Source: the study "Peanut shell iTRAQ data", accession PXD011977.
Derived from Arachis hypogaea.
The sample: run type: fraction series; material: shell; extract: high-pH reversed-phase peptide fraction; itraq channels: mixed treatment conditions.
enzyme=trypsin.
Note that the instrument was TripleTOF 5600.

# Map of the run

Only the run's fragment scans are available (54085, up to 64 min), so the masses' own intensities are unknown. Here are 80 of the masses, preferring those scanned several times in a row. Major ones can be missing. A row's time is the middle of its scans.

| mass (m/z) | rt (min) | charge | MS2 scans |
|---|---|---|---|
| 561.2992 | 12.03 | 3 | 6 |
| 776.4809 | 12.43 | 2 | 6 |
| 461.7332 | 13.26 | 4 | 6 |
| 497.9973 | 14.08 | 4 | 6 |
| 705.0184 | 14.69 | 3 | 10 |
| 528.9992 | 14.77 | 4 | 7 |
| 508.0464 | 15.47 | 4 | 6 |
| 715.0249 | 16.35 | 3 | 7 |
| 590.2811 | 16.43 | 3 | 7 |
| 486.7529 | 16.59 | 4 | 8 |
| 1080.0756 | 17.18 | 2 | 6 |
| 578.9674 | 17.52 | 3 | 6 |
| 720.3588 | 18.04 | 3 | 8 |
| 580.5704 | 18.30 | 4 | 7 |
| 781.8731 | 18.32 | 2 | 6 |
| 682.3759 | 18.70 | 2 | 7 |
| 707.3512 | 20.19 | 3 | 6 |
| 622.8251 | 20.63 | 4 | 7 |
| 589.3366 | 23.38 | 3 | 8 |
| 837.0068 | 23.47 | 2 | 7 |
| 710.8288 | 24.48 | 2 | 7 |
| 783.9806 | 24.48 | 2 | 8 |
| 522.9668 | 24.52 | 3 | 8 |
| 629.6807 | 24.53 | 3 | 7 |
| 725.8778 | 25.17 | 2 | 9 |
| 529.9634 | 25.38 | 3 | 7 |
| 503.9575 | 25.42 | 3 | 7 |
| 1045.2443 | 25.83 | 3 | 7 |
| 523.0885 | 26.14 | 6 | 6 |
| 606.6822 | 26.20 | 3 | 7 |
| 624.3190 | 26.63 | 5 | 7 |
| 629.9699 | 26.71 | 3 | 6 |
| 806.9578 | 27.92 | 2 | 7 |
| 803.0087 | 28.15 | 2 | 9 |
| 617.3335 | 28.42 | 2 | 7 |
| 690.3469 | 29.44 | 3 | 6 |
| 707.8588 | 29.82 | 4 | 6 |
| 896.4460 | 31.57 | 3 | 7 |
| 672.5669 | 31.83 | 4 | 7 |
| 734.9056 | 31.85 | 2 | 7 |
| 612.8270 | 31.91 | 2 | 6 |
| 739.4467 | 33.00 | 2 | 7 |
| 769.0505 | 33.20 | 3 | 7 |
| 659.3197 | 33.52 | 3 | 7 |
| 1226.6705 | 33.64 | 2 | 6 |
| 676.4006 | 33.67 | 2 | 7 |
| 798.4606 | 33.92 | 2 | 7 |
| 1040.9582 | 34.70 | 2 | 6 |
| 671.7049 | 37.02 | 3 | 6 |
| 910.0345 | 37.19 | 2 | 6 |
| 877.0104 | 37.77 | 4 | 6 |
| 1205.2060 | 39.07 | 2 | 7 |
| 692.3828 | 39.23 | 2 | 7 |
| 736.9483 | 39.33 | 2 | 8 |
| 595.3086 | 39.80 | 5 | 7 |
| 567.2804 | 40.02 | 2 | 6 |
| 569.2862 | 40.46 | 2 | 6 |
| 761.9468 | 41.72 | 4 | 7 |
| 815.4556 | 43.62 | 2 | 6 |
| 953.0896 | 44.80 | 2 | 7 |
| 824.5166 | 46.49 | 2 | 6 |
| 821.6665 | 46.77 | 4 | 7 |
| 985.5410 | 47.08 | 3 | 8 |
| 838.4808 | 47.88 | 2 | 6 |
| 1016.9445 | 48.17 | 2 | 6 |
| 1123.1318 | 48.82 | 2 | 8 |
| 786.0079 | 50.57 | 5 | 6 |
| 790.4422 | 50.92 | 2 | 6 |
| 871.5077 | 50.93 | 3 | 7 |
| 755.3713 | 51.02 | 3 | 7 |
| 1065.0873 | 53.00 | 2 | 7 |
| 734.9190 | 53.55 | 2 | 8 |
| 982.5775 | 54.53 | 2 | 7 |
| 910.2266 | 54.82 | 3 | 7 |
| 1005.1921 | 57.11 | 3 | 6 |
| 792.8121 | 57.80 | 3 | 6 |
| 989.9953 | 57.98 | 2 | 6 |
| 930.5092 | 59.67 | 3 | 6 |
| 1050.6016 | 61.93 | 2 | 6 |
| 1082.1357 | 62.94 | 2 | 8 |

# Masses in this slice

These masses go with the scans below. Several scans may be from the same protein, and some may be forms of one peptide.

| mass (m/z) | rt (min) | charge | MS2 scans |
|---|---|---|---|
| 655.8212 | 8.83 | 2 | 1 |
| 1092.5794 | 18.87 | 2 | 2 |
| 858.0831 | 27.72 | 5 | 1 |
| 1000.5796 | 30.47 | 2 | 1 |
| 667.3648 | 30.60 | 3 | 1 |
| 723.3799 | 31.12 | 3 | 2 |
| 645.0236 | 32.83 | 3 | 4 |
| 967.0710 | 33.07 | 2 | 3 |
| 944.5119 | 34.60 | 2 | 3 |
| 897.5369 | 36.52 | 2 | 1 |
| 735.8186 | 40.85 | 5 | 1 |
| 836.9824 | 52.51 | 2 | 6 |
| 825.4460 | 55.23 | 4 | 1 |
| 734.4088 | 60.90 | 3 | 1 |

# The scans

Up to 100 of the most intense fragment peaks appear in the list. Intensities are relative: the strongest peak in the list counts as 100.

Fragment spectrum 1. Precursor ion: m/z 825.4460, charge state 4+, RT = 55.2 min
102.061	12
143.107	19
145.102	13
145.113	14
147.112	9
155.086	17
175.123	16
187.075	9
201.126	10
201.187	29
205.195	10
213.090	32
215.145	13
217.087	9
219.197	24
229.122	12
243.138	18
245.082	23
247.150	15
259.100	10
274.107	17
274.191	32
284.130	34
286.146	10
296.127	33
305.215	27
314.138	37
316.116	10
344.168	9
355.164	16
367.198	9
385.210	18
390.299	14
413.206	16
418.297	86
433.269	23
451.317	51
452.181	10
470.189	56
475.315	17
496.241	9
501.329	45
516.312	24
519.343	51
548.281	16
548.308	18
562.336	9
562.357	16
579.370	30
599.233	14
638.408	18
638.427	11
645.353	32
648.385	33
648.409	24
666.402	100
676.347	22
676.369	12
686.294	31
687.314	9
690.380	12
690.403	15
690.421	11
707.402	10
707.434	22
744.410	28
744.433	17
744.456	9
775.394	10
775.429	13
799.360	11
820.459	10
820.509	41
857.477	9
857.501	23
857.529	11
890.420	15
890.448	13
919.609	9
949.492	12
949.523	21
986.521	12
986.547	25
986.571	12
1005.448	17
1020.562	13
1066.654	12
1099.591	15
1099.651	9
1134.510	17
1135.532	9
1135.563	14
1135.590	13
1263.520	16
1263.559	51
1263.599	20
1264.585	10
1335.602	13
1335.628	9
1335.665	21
Ranked matches:
- (itraq8)-ITFPGEADEAPDTVTGDIVFVLQQK(itraq8), probability 99%
Source protein: DnaJ protein (Ahy_A08g039572, A0A444Y7B3)
Peak labels: {"a1": 390.299, "b1": 418.297, "y1": 451.317, "PGEAD internal": 470.189, "b2-H2O": 501.329, "b2": 519.343, "y2": 579.370, "PGEADE internal": 599.233, "b3-H2O": 648.409, "b3": 666.402, "y3-NH3": 690.403, "y3": 707.434, "y4": 820.509, "b6": 949.523, "b7": 1020.562, "y6": 1066.654, "b8": 1135.590, "b10": 1335.665}

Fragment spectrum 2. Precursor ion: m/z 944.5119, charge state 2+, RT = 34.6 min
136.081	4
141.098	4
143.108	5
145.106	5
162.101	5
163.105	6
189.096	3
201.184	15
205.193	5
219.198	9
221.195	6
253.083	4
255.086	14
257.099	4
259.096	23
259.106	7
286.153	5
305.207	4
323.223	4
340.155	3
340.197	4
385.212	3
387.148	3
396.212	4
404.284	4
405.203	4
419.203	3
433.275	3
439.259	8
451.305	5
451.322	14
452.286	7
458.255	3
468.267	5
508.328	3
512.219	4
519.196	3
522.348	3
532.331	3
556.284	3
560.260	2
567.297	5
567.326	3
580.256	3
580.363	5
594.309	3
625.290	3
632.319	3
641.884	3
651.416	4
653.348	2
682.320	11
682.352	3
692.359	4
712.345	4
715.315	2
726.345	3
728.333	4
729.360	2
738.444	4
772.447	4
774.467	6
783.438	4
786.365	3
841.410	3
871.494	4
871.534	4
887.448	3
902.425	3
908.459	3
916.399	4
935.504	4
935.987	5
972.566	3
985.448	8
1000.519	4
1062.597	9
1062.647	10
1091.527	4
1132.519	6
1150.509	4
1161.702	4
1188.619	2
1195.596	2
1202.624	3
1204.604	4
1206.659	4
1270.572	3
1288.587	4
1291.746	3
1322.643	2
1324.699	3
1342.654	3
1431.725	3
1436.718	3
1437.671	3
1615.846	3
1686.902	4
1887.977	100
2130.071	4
Ranked matches: unidentified

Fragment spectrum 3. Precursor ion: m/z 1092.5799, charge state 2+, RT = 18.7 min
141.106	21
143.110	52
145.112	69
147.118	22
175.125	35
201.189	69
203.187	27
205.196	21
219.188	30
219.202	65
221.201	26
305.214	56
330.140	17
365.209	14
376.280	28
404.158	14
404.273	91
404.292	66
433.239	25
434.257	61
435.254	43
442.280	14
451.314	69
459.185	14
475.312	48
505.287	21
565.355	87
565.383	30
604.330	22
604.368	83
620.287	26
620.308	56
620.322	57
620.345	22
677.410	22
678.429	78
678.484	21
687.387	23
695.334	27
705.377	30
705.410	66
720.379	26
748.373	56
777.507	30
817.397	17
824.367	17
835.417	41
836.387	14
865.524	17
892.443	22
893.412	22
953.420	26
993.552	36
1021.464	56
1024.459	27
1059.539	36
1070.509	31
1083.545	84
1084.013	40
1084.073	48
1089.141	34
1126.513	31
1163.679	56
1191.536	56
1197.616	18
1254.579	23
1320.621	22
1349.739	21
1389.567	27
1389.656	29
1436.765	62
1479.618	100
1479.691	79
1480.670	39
Ranked matches:
- (itraq8)-EADQSGEGIESVINK(itraq8), probability 99%
Source protein: MICOS complex subunit MIC60 (Ahy_A03g011917, A0A445DS28)
Peak labels: {"b1": 434.257, "y1": 451.314, "b2": 505.287, "y2": 565.355, "b3": 620.322, "y3": 678.429, "a4": 720.379, "b4": 748.373, "y4": 777.507, "b5-H2O": 817.397, "b5": 835.417, "b6": 892.443, "b7": 1021.464, "precursor-NH3²⁺": 1084.073, "y8": 1163.679, "b10": 1320.621, "y10": 1349.739, "b11-H2O": 1389.656, "y11": 1436.765}

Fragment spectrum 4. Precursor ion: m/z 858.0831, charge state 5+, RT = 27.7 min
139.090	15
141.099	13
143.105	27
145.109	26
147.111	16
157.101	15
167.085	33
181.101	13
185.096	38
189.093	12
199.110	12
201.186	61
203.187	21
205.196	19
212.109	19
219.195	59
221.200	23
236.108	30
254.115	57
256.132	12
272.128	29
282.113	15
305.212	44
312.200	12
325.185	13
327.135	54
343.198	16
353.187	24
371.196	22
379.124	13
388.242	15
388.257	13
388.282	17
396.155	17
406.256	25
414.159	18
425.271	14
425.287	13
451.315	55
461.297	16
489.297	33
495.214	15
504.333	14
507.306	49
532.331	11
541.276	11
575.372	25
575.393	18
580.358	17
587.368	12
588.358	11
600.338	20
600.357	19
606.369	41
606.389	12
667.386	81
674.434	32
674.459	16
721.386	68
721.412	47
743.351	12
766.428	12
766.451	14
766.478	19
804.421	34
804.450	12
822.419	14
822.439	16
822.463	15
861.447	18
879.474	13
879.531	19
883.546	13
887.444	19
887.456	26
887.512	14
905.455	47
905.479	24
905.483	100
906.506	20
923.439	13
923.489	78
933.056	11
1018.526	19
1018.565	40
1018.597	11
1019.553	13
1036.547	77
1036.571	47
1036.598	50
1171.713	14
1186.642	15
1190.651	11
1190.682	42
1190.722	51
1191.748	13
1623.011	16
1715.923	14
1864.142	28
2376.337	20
Ranked matches:
- (itraq8)-TTVDTTLPSSVSTTTNPNDSVVAAK(itraq8)PTILVSEK(itraq8), probability 90%
Source protein: D-3-phosphoglycerate dehydrogenase (Ahy_B04g068939, A0A444ZB77)
Peak labels: {"whole tag": 305.212, "y3-H2O²⁺": 325.185, "b1": 406.256, "PNDS internal": 414.159, "PTIL internal": 425.271, "y1": 451.315, "b2-H2O": 489.297, "b2": 507.306, "AAK(itraq8) internal": 575.372, "y2": 580.358, "b3-H2O": 588.358, "b3": 606.369, "y3": 667.386, "b4": 721.412, "y4": 766.451, "b5-H2O": 804.450, "b5": 822.439, "y5": 879.531, "b6-H2O": 905.483, "b6": 923.489, "b7-H2O": 1018.565, "b7": 1036.571, "y8": 1190.722, "y9": 1623.011, "y12": 1864.142, "y17": 2376.337}

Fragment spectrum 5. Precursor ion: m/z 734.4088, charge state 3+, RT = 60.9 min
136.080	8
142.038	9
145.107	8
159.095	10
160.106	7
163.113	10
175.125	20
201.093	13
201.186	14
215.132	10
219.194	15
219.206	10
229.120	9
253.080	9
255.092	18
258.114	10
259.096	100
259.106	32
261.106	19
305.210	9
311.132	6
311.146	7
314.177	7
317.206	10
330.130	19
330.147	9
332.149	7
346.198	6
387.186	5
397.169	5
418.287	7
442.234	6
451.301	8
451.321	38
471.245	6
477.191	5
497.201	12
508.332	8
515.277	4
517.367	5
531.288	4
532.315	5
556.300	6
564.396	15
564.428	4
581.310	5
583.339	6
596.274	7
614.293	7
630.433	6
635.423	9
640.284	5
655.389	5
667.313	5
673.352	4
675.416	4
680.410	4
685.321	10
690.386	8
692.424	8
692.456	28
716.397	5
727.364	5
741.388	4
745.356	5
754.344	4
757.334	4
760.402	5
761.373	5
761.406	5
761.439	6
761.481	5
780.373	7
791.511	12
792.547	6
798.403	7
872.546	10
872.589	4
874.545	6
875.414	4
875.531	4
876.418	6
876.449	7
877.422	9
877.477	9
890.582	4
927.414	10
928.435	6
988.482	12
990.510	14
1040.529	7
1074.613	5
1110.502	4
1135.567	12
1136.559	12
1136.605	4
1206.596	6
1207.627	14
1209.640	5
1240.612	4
Ranked matches:
- EAQEGVAIEIAEAVVGALK(itraq8), probability 99%
Source protein: D-3-phosphoglycerate dehydrogenase (Ahy_B04g068939, A0A444ZB77)
Peak labels: {"b3-H2O": 311.132, "y1": 451.321, "b5-H2O": 497.201, "y2": 564.396, "b6-H2O": 596.274, "b7-H2O": 667.313, "b7": 685.321, "y4": 692.456, "b8": 798.403, "y15²⁺": 872.546, "b10": 1040.529, "b12": 1240.612}

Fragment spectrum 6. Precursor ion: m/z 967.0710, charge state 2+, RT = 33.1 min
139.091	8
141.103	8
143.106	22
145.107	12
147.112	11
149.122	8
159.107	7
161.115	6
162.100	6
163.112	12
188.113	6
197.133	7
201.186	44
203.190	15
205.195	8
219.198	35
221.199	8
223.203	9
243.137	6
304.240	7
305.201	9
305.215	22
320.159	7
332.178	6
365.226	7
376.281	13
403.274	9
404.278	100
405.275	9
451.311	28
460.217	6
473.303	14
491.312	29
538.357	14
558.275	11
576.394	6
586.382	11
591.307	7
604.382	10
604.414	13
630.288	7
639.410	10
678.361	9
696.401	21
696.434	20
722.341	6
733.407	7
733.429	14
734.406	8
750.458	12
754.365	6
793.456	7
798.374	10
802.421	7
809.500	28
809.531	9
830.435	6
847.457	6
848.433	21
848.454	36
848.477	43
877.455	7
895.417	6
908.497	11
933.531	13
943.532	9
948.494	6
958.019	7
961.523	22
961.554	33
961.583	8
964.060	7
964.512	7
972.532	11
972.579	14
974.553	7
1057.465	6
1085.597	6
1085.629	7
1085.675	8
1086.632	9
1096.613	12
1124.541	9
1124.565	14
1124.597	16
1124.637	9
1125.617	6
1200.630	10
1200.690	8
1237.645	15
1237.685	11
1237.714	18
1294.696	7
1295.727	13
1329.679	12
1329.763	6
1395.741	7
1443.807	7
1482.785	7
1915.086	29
Ranked matches:
- (itraq8)-VSLEDLYLGTSK(itraq8), probability 99%
Source protein: DnaJ protein (Ahy_A08g039572, A0A444Y7B3)
Peak labels: {"a1": 376.281, "b1": 404.278, "y1": 451.311, "b2-H2O": 473.303, "b2": 491.312, "y2": 538.357, "a3": 576.394, "b3-H2O": 586.382, "b3": 604.382, "y3": 639.410, "y4": 696.401, "b4": 733.429, "y5": 809.500, "b5-H2O": 830.435, "b5": 848.477, "b6-H2O": 943.532, "b6": 961.554, "y6": 972.579, "y7": 1085.629, "a7": 1096.613, "b7": 1124.597, "y8": 1200.690, "b8": 1237.685, "b9": 1294.696, "b10": 1395.741, "b11": 1482.785}

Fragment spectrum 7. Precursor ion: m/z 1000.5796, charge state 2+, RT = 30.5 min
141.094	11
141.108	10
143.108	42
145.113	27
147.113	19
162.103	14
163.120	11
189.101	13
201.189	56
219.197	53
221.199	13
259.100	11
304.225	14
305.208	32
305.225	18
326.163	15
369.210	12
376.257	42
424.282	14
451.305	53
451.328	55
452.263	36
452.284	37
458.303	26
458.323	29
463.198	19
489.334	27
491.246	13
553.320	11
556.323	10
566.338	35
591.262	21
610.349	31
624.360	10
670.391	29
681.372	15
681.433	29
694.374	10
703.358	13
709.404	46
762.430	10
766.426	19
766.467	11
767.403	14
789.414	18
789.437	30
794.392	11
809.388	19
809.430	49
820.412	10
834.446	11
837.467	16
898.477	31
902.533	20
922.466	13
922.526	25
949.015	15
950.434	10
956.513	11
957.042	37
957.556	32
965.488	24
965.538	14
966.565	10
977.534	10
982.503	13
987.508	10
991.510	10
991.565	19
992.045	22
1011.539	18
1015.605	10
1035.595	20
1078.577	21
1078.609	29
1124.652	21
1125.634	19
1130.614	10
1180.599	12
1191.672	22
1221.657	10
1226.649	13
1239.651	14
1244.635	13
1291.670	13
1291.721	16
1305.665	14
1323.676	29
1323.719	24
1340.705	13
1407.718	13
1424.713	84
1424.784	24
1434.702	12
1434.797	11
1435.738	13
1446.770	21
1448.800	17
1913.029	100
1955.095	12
Ranked matches:
- (itraq8)-FTGVGAQILGADDK(itraq8), probability 99%
Source protein: Tocopherol cyclase (Ahy_A10g048154, A0A445B4E1)
Peak labels: {"a1": 424.282, "b1": 452.284, "b2": 553.320, "y2": 566.338, "b3": 610.349, "y3": 681.372, "b5": 766.426, "y5": 809.430, "b6": 837.467, "y6": 922.526, "b7": 965.538, "precursor-H2O²⁺": 991.565, "precursor-NH3²⁺": 992.045, "y7": 1035.595, "b8": 1078.609, "y10": 1291.721, "b12": 1434.797}

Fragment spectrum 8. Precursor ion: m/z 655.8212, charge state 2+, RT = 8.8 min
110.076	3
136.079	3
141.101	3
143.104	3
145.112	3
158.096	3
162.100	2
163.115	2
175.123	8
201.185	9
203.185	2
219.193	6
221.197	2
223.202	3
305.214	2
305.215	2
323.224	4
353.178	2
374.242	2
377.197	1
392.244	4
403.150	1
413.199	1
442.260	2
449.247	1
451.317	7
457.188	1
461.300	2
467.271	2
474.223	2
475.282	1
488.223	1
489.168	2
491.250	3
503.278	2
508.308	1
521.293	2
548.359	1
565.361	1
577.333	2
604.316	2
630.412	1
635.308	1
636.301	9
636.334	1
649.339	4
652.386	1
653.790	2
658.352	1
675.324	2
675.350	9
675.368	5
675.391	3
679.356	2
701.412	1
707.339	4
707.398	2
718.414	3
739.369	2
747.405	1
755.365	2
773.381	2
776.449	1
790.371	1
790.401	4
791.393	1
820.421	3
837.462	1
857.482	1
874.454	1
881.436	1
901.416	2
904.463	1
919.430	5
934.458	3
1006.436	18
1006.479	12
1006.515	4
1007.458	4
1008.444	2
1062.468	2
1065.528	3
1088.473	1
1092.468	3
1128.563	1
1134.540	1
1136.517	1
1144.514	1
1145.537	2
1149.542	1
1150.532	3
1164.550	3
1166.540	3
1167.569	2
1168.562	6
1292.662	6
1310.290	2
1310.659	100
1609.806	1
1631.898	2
Ranked matches:
- (itraq8)-SEDAINMAR, probability 90%
Source protein: Cysteine synthase (Ahy_B02g057294, A0A445ABL5)
Peak labels: {"whole tag": 305.214, "y3": 377.197, "b1": 392.244, "b2-H2O": 503.278, "b2": 521.293, "y5": 604.316, "y6": 675.368, "a4": 679.356, "b4": 707.339, "y7": 790.401, "b5": 820.421, "y8-H2O": 901.416, "y8": 919.430, "b7": 1065.528}

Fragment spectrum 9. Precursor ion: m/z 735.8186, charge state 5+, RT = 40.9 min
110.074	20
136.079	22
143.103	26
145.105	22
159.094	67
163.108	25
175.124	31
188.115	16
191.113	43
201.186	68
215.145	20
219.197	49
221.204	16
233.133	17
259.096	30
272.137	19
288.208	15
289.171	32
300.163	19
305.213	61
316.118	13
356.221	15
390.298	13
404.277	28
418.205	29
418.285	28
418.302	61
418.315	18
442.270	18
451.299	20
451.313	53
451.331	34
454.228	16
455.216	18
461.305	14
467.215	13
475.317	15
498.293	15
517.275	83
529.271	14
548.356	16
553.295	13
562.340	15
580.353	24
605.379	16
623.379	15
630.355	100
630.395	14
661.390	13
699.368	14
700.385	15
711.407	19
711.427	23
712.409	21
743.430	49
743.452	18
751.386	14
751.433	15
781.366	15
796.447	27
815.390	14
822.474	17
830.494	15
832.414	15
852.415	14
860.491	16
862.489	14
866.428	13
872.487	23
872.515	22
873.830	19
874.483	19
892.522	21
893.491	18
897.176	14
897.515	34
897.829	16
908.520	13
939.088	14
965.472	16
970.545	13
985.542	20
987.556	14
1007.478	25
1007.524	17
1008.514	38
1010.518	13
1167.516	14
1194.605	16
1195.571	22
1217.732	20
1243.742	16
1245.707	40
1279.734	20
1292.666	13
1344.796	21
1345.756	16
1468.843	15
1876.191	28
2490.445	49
Ranked matches:
- (itraq8)-K(itraq8)EELHVVK(itraq8)PTTTVDEALEILVENR, probability 95%
Source protein: CBS domain-containing protein (Ahy_B05g079602, A0A444ZAB7)
Peak labels: {"immonium H": 110.074, "y2-NH3": 272.137, "whole tag": 305.213, "y3": 418.205, "y4": 517.275, "b5²⁺": 623.379, "y5": 630.355, "y12²⁺": 700.385, "y6": 743.430, "y7": 872.487, "b15³⁺": 873.830, "b16³⁺": 897.515, "b6": 1344.796, "b16²⁺": 1345.756, "b8": 1876.191, "b14": 2490.445}

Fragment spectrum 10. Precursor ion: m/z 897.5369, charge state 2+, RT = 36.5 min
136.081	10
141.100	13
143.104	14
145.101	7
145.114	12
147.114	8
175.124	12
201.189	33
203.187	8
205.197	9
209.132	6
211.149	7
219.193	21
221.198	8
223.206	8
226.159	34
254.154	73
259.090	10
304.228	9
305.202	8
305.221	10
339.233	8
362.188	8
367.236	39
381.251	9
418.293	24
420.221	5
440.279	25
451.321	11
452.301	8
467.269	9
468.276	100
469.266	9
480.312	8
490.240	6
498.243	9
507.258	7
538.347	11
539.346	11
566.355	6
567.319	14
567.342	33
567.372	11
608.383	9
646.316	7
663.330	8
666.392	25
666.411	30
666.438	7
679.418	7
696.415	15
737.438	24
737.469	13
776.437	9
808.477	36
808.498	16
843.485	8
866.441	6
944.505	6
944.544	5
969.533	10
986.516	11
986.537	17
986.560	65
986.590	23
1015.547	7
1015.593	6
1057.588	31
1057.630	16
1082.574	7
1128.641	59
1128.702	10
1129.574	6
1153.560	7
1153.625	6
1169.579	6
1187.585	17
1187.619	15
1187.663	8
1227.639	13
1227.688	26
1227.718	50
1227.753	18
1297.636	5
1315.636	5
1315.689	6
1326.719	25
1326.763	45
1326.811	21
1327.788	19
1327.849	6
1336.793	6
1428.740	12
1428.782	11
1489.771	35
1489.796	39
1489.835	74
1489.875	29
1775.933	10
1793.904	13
Ranked matches:
- (itraq8)-YVVAAPIIGVQGFR, probability 99%
Source protein: Peptidase S9 prolyl oligopeptidase catalytic domain-containing protein (Ahy_B10g104975, A0A444X6U6)
Peak labels: {"y3-NH3": 362.188, "PIIG internal": 381.251, "a1": 440.279, "b1": 468.276, "y4-NH3": 490.240, "y4": 507.258, "a2": 539.346, "b2": 567.342, "b3": 666.411, "b4": 737.438, "y7": 776.437, "b5": 808.477, "y9-NH3": 969.533, "y9": 986.590, "y10": 1057.630, "y11": 1128.641, "y12": 1227.718, "y13": 1326.811}

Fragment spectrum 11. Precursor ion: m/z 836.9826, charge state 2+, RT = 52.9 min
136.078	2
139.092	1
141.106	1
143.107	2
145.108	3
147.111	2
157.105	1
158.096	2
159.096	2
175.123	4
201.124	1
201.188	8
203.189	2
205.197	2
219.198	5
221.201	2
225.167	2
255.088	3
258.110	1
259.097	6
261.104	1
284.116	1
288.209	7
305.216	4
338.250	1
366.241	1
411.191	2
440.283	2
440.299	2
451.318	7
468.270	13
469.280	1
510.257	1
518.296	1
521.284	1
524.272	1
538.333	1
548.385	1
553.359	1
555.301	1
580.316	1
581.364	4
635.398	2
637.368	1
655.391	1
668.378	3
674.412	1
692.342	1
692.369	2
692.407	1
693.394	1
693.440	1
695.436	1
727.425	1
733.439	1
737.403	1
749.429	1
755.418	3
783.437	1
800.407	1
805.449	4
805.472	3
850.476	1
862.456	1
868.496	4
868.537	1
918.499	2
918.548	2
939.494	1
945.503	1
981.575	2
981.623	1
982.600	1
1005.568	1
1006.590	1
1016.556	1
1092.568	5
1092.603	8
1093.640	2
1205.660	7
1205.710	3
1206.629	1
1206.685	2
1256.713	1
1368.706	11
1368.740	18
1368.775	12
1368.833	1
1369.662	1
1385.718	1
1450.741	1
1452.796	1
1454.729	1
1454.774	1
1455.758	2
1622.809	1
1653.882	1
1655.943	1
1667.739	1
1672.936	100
Ranked matches:
- (itraq8)-YLSSILFQELR, probability 99%
Source protein: Cysteine synthase (Ahy_B02g057294, A0A445ABL5)
Peak labels: {"immonium Y": 136.078, "y2": 288.209, "a1": 440.283, "b1": 468.270, "a2": 553.359, "b2": 581.364, "b3": 668.378, "y5": 692.369, "a4": 727.425, "b4-H2O": 737.403, "b4": 755.418, "y6": 805.449, "b5-H2O": 850.476, "b5": 868.496, "y7": 918.548, "b6": 981.575, "y8": 1005.568, "y9": 1092.603, "y10": 1205.710, "b8": 1256.713, "b9-NH3": 1368.740}

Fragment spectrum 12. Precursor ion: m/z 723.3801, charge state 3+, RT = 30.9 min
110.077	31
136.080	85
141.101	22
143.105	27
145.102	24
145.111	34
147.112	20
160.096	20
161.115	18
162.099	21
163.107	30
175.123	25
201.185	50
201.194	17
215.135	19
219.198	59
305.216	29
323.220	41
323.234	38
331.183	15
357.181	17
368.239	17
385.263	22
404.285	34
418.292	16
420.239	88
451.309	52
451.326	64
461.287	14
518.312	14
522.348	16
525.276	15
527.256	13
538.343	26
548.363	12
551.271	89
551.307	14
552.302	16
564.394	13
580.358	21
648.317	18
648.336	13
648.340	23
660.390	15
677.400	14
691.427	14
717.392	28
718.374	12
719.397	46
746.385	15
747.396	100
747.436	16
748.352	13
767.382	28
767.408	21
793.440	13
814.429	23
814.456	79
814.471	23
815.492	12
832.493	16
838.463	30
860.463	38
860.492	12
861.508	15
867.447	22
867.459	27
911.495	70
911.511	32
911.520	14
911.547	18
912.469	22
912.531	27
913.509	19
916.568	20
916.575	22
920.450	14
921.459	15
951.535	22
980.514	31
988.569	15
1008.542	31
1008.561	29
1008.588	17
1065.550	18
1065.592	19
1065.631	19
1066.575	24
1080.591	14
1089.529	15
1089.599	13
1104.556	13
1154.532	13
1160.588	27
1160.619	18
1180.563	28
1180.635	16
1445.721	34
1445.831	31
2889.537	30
Ranked matches:
- (itraq8)-DMPVLQDGPPPGGFAPIR, probability 99%
Source protein: NADH dehydrogenase [ubiquinone] 1 alpha subcomplex subunit 13 (Ahy_B03g062092, A0A444ZT40)
Peak labels: {"y3": 385.263, "b1": 420.239, "b2": 551.271, "b3": 648.336, "y6": 660.390, "y7": 717.392, "b4": 747.396, "y8": 814.456, "a5": 832.493, "b5": 860.492, "y9": 911.511, "y10": 1008.561, "y11": 1065.592, "b8": 1160.588}

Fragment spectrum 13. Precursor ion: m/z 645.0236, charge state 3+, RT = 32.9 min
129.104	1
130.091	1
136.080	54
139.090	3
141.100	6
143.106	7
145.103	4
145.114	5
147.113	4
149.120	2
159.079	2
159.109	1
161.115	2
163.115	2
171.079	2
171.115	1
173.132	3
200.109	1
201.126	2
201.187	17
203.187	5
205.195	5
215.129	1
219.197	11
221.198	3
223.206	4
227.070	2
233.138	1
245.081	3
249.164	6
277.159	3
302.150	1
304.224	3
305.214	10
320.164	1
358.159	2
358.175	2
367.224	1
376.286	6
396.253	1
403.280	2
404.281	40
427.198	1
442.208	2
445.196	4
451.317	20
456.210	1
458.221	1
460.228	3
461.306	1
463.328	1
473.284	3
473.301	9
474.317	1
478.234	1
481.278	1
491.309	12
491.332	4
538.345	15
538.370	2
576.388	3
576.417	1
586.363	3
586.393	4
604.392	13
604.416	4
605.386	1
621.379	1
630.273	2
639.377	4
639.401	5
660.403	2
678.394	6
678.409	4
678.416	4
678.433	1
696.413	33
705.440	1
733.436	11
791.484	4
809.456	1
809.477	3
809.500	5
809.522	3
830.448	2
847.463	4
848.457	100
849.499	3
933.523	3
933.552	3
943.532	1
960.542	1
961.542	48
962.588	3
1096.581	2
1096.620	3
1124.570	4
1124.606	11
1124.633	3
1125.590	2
Same neutral mass as scan 6, in a different charge state and at about the same time. Recurring here: that scan's b4, b6, b7, y1, y2, y3, y4 and y5.
Ranked matches:
- (itraq8)-VSLEDLYLGTSK(itraq8), probability 99%
Source protein: DnaJ protein (Ahy_A08g039572, A0A444Y7B3)
Peak labels: {"LED internal": 358.159, "a1": 376.286, "y5-H2O²⁺": 396.253, "b1": 404.281, "y1": 451.317, "b2-H2O": 473.301, "b2": 491.309, "y2": 538.345, "b3": 604.392, "y3-H2O": 621.379, "y3": 639.401, "y4-H2O": 678.409, "y4": 696.413, "a4": 705.440, "b4": 733.436, "y5-H2O": 791.484, "y5": 809.500, "b5-H2O": 830.448, "b5": 848.457, "a6": 933.552, "b6-H2O": 943.532, "b6": 961.542, "b7": 1124.606}

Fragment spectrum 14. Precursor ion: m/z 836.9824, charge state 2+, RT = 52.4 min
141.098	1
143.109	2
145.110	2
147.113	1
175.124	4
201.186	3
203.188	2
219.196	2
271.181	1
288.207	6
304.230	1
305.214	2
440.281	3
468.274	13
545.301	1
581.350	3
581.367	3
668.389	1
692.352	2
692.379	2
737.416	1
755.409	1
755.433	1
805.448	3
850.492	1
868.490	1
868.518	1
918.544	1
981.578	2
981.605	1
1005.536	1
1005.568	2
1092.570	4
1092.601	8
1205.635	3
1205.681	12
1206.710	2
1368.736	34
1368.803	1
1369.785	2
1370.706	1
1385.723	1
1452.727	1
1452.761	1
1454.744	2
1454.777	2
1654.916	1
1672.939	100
Same precursor as scan 11. Shared peaks include that scan's b3, b4, y2, y5, y6, y7, y8 and y9.
Ranked matches:
- (itraq8)-YLSSILFQELR, probability 99%
Source protein: Cysteine synthase (Ahy_B02g057294, A0A445ABL5)
Peak labels: {"y2-NH3": 271.181, "y2": 288.207, "whole tag": 305.214, "a1": 440.281, "b1": 468.274, "y4": 545.301, "b2": 581.367, "b3": 668.389, "y5": 692.379, "b4-H2O": 737.416, "b4": 755.433, "y6": 805.448, "b5-H2O": 850.492, "b5": 868.518, "y7": 918.544, "b6": 981.605, "y8": 1005.568, "y9": 1092.601, "y10": 1205.681, "b9-NH3": 1368.736}

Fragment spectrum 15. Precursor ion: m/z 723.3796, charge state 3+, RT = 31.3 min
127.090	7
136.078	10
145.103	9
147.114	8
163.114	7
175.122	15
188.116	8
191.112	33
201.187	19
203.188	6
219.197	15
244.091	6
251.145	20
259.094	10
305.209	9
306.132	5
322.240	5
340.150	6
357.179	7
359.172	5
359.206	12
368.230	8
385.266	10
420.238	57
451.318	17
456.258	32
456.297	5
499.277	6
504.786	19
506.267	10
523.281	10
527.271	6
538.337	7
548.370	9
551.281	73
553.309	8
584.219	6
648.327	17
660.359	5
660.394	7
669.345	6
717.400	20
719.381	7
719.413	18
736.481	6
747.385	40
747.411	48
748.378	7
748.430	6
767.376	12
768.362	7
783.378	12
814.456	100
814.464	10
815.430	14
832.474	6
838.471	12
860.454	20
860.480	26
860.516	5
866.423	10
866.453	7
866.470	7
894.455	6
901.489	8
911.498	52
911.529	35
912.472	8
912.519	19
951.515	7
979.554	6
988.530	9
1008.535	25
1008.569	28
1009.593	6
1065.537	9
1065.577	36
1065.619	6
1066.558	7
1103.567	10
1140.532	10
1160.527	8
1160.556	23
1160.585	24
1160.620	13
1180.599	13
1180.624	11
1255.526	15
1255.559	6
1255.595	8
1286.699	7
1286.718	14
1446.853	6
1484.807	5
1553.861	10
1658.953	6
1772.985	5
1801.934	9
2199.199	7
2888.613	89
The same precursor as scan 12 and at about the same time. Recurring here: that scan's b5, b8, y6, y7, y8, y9, y10 and y11.
Ranked matches:
- (itraq8)-DMPVLQDGPPPGGFAPIR, probability 99%
Source protein: NADH dehydrogenase [ubiquinone] 1 alpha subcomplex subunit 13 (Ahy_B03g062092, A0A444ZT40)
Peak labels: {"y1": 175.122, "QD internal": 244.091, "whole tag": 305.209, "LQD internal": 357.179, "PGGF internal": 359.172, "y7²⁺": 359.206, "y3-NH3": 368.230, "b1": 420.238, "y9²⁺": 456.258, "y4": 456.297, "y10²⁺": 504.786, "a2": 523.281, "b2": 551.281, "b3": 648.327, "y6": 660.394, "y7": 717.400, "b4": 747.411, "y8": 814.456, "b5": 860.480, "y17-NH3²⁺": 866.453, "y9": 911.498, "b6": 988.530, "y10": 1008.569, "y11": 1065.577, "b7": 1103.567, "b8": 1160.585, "y12": 1180.599}

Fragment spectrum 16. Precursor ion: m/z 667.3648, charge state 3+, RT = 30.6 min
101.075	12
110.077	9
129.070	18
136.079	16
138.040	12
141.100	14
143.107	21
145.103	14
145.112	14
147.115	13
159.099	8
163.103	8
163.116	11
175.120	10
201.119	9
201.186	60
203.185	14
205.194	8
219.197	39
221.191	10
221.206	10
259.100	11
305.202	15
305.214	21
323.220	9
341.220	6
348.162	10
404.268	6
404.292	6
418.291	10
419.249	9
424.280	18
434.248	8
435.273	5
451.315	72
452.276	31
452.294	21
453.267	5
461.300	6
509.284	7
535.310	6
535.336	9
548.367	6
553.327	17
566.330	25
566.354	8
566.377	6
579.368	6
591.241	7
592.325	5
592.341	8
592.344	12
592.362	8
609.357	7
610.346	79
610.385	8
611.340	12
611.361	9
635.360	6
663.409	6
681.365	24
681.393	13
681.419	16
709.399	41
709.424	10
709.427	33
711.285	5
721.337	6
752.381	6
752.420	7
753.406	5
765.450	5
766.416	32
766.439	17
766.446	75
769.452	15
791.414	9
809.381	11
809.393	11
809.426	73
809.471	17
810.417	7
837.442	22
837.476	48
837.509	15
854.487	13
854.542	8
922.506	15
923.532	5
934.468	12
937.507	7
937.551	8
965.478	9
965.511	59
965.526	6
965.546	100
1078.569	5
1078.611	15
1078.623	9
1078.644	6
Same neutral mass as scan 7, at another charge and at about the same time. Shared peaks include scan 7's b3, b5, b6, b7, b8, y3, y5 and y6.
Ranked matches:
- (itraq8)-FTGVGAQILGADDK(itraq8), probability 99%
Source protein: Tocopherol cyclase (Ahy_A10g048154, A0A445B4E1)
Peak labels: {"a1": 424.280, "y1": 451.315, "b1": 452.276, "b2-H2O": 535.310, "b2": 553.327, "y2": 566.354, "b3-H2O": 592.341, "b3": 610.346, "y3": 681.365, "a4": 681.419, "b4": 709.424, "y4": 752.420, "y13-NH3²⁺": 766.416, "b5": 766.439, "y5-H2O": 791.414, "y5": 809.426, "b6": 837.476, "y6": 922.506, "b7": 965.526, "b8": 1078.623}

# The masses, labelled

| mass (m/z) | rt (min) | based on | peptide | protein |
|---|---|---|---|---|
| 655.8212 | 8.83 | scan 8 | (itraq8)-SEDAINMAR | Cysteine synthase (A0A445ABL5) |
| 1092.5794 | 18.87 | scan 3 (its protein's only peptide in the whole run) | (itraq8)-EADQSGEGIESVINK(itraq8) | MICOS complex subunit MIC60 (A0A445DS28) (rests on one peptide) |
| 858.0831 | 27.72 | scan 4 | (itraq8)-TTVDTTLPSSVSTTTNPNDSVVAAK(itraq8)PTILVSEK(itraq8) | D-3-phosphoglycerate dehydrogenase (A0A444ZB77) |
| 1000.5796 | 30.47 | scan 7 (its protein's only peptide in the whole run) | (itraq8)-FTGVGAQILGADDK(itraq8) | Tocopherol cyclase (A0A445B4E1) (rests on one peptide) |
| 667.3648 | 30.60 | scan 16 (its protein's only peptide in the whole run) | (itraq8)-FTGVGAQILGADDK(itraq8) | Tocopherol cyclase (A0A445B4E1) (rests on one peptide) |
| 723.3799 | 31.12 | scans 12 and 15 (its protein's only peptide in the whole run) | (itraq8)-DMPVLQDGPPPGGFAPIR | NADH dehydrogenase [ubiquinone] 1 alpha subcomplex subunit 13 (A0A444ZT40) (rests on one peptide) |
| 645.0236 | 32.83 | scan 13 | (itraq8)-VSLEDLYLGTSK(itraq8) | DnaJ protein (A0A444Y7B3) |
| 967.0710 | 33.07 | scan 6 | (itraq8)-VSLEDLYLGTSK(itraq8) | DnaJ protein (A0A444Y7B3) |
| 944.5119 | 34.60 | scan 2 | no label | - |
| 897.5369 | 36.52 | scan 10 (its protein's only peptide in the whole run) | (itraq8)-YVVAAPIIGVQGFR | Peptidase S9 prolyl oligopeptidase catalytic domain-containing protein (A0A444X6U6) (rests on one peptide) |
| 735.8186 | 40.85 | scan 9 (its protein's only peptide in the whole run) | (itraq8)-K(itraq8)EELHVVK(itraq8)PTTTVDEALEILVENR | CBS domain-containing protein (A0A444ZAB7) (rests on one peptide) |
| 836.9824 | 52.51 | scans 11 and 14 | (itraq8)-YLSSILFQELR | Cysteine synthase (A0A445ABL5) |
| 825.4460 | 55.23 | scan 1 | (itraq8)-ITFPGEADEAPDTVTGDIVFVLQQK(itraq8) | DnaJ protein (A0A444Y7B3) |
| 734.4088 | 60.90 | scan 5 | EAQEGVAIEIAEAVVGALK(itraq8) | D-3-phosphoglycerate dehydrogenase (A0A444ZB77) |

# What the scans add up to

- Scans 1, 6 and 13: 2 peptides of DnaJ protein (Ahy_A08g039572, A0A444Y7B3). These scans cover residues 128-139 and 237-261 of its 418 residues.
- Scans 4 and 5: 2 peptides of D-3-phosphoglycerate dehydrogenase (Ahy_B04g068939, A0A444ZB77). These scans cover residues 63-95 and 372-390 of its 629 residues.
- Scans 8, 11 and 14: 2 peptides of Cysteine synthase (Ahy_B02g057294, A0A445ABL5). These scans cover residues 306-314 and 360-370 of its 382 residues.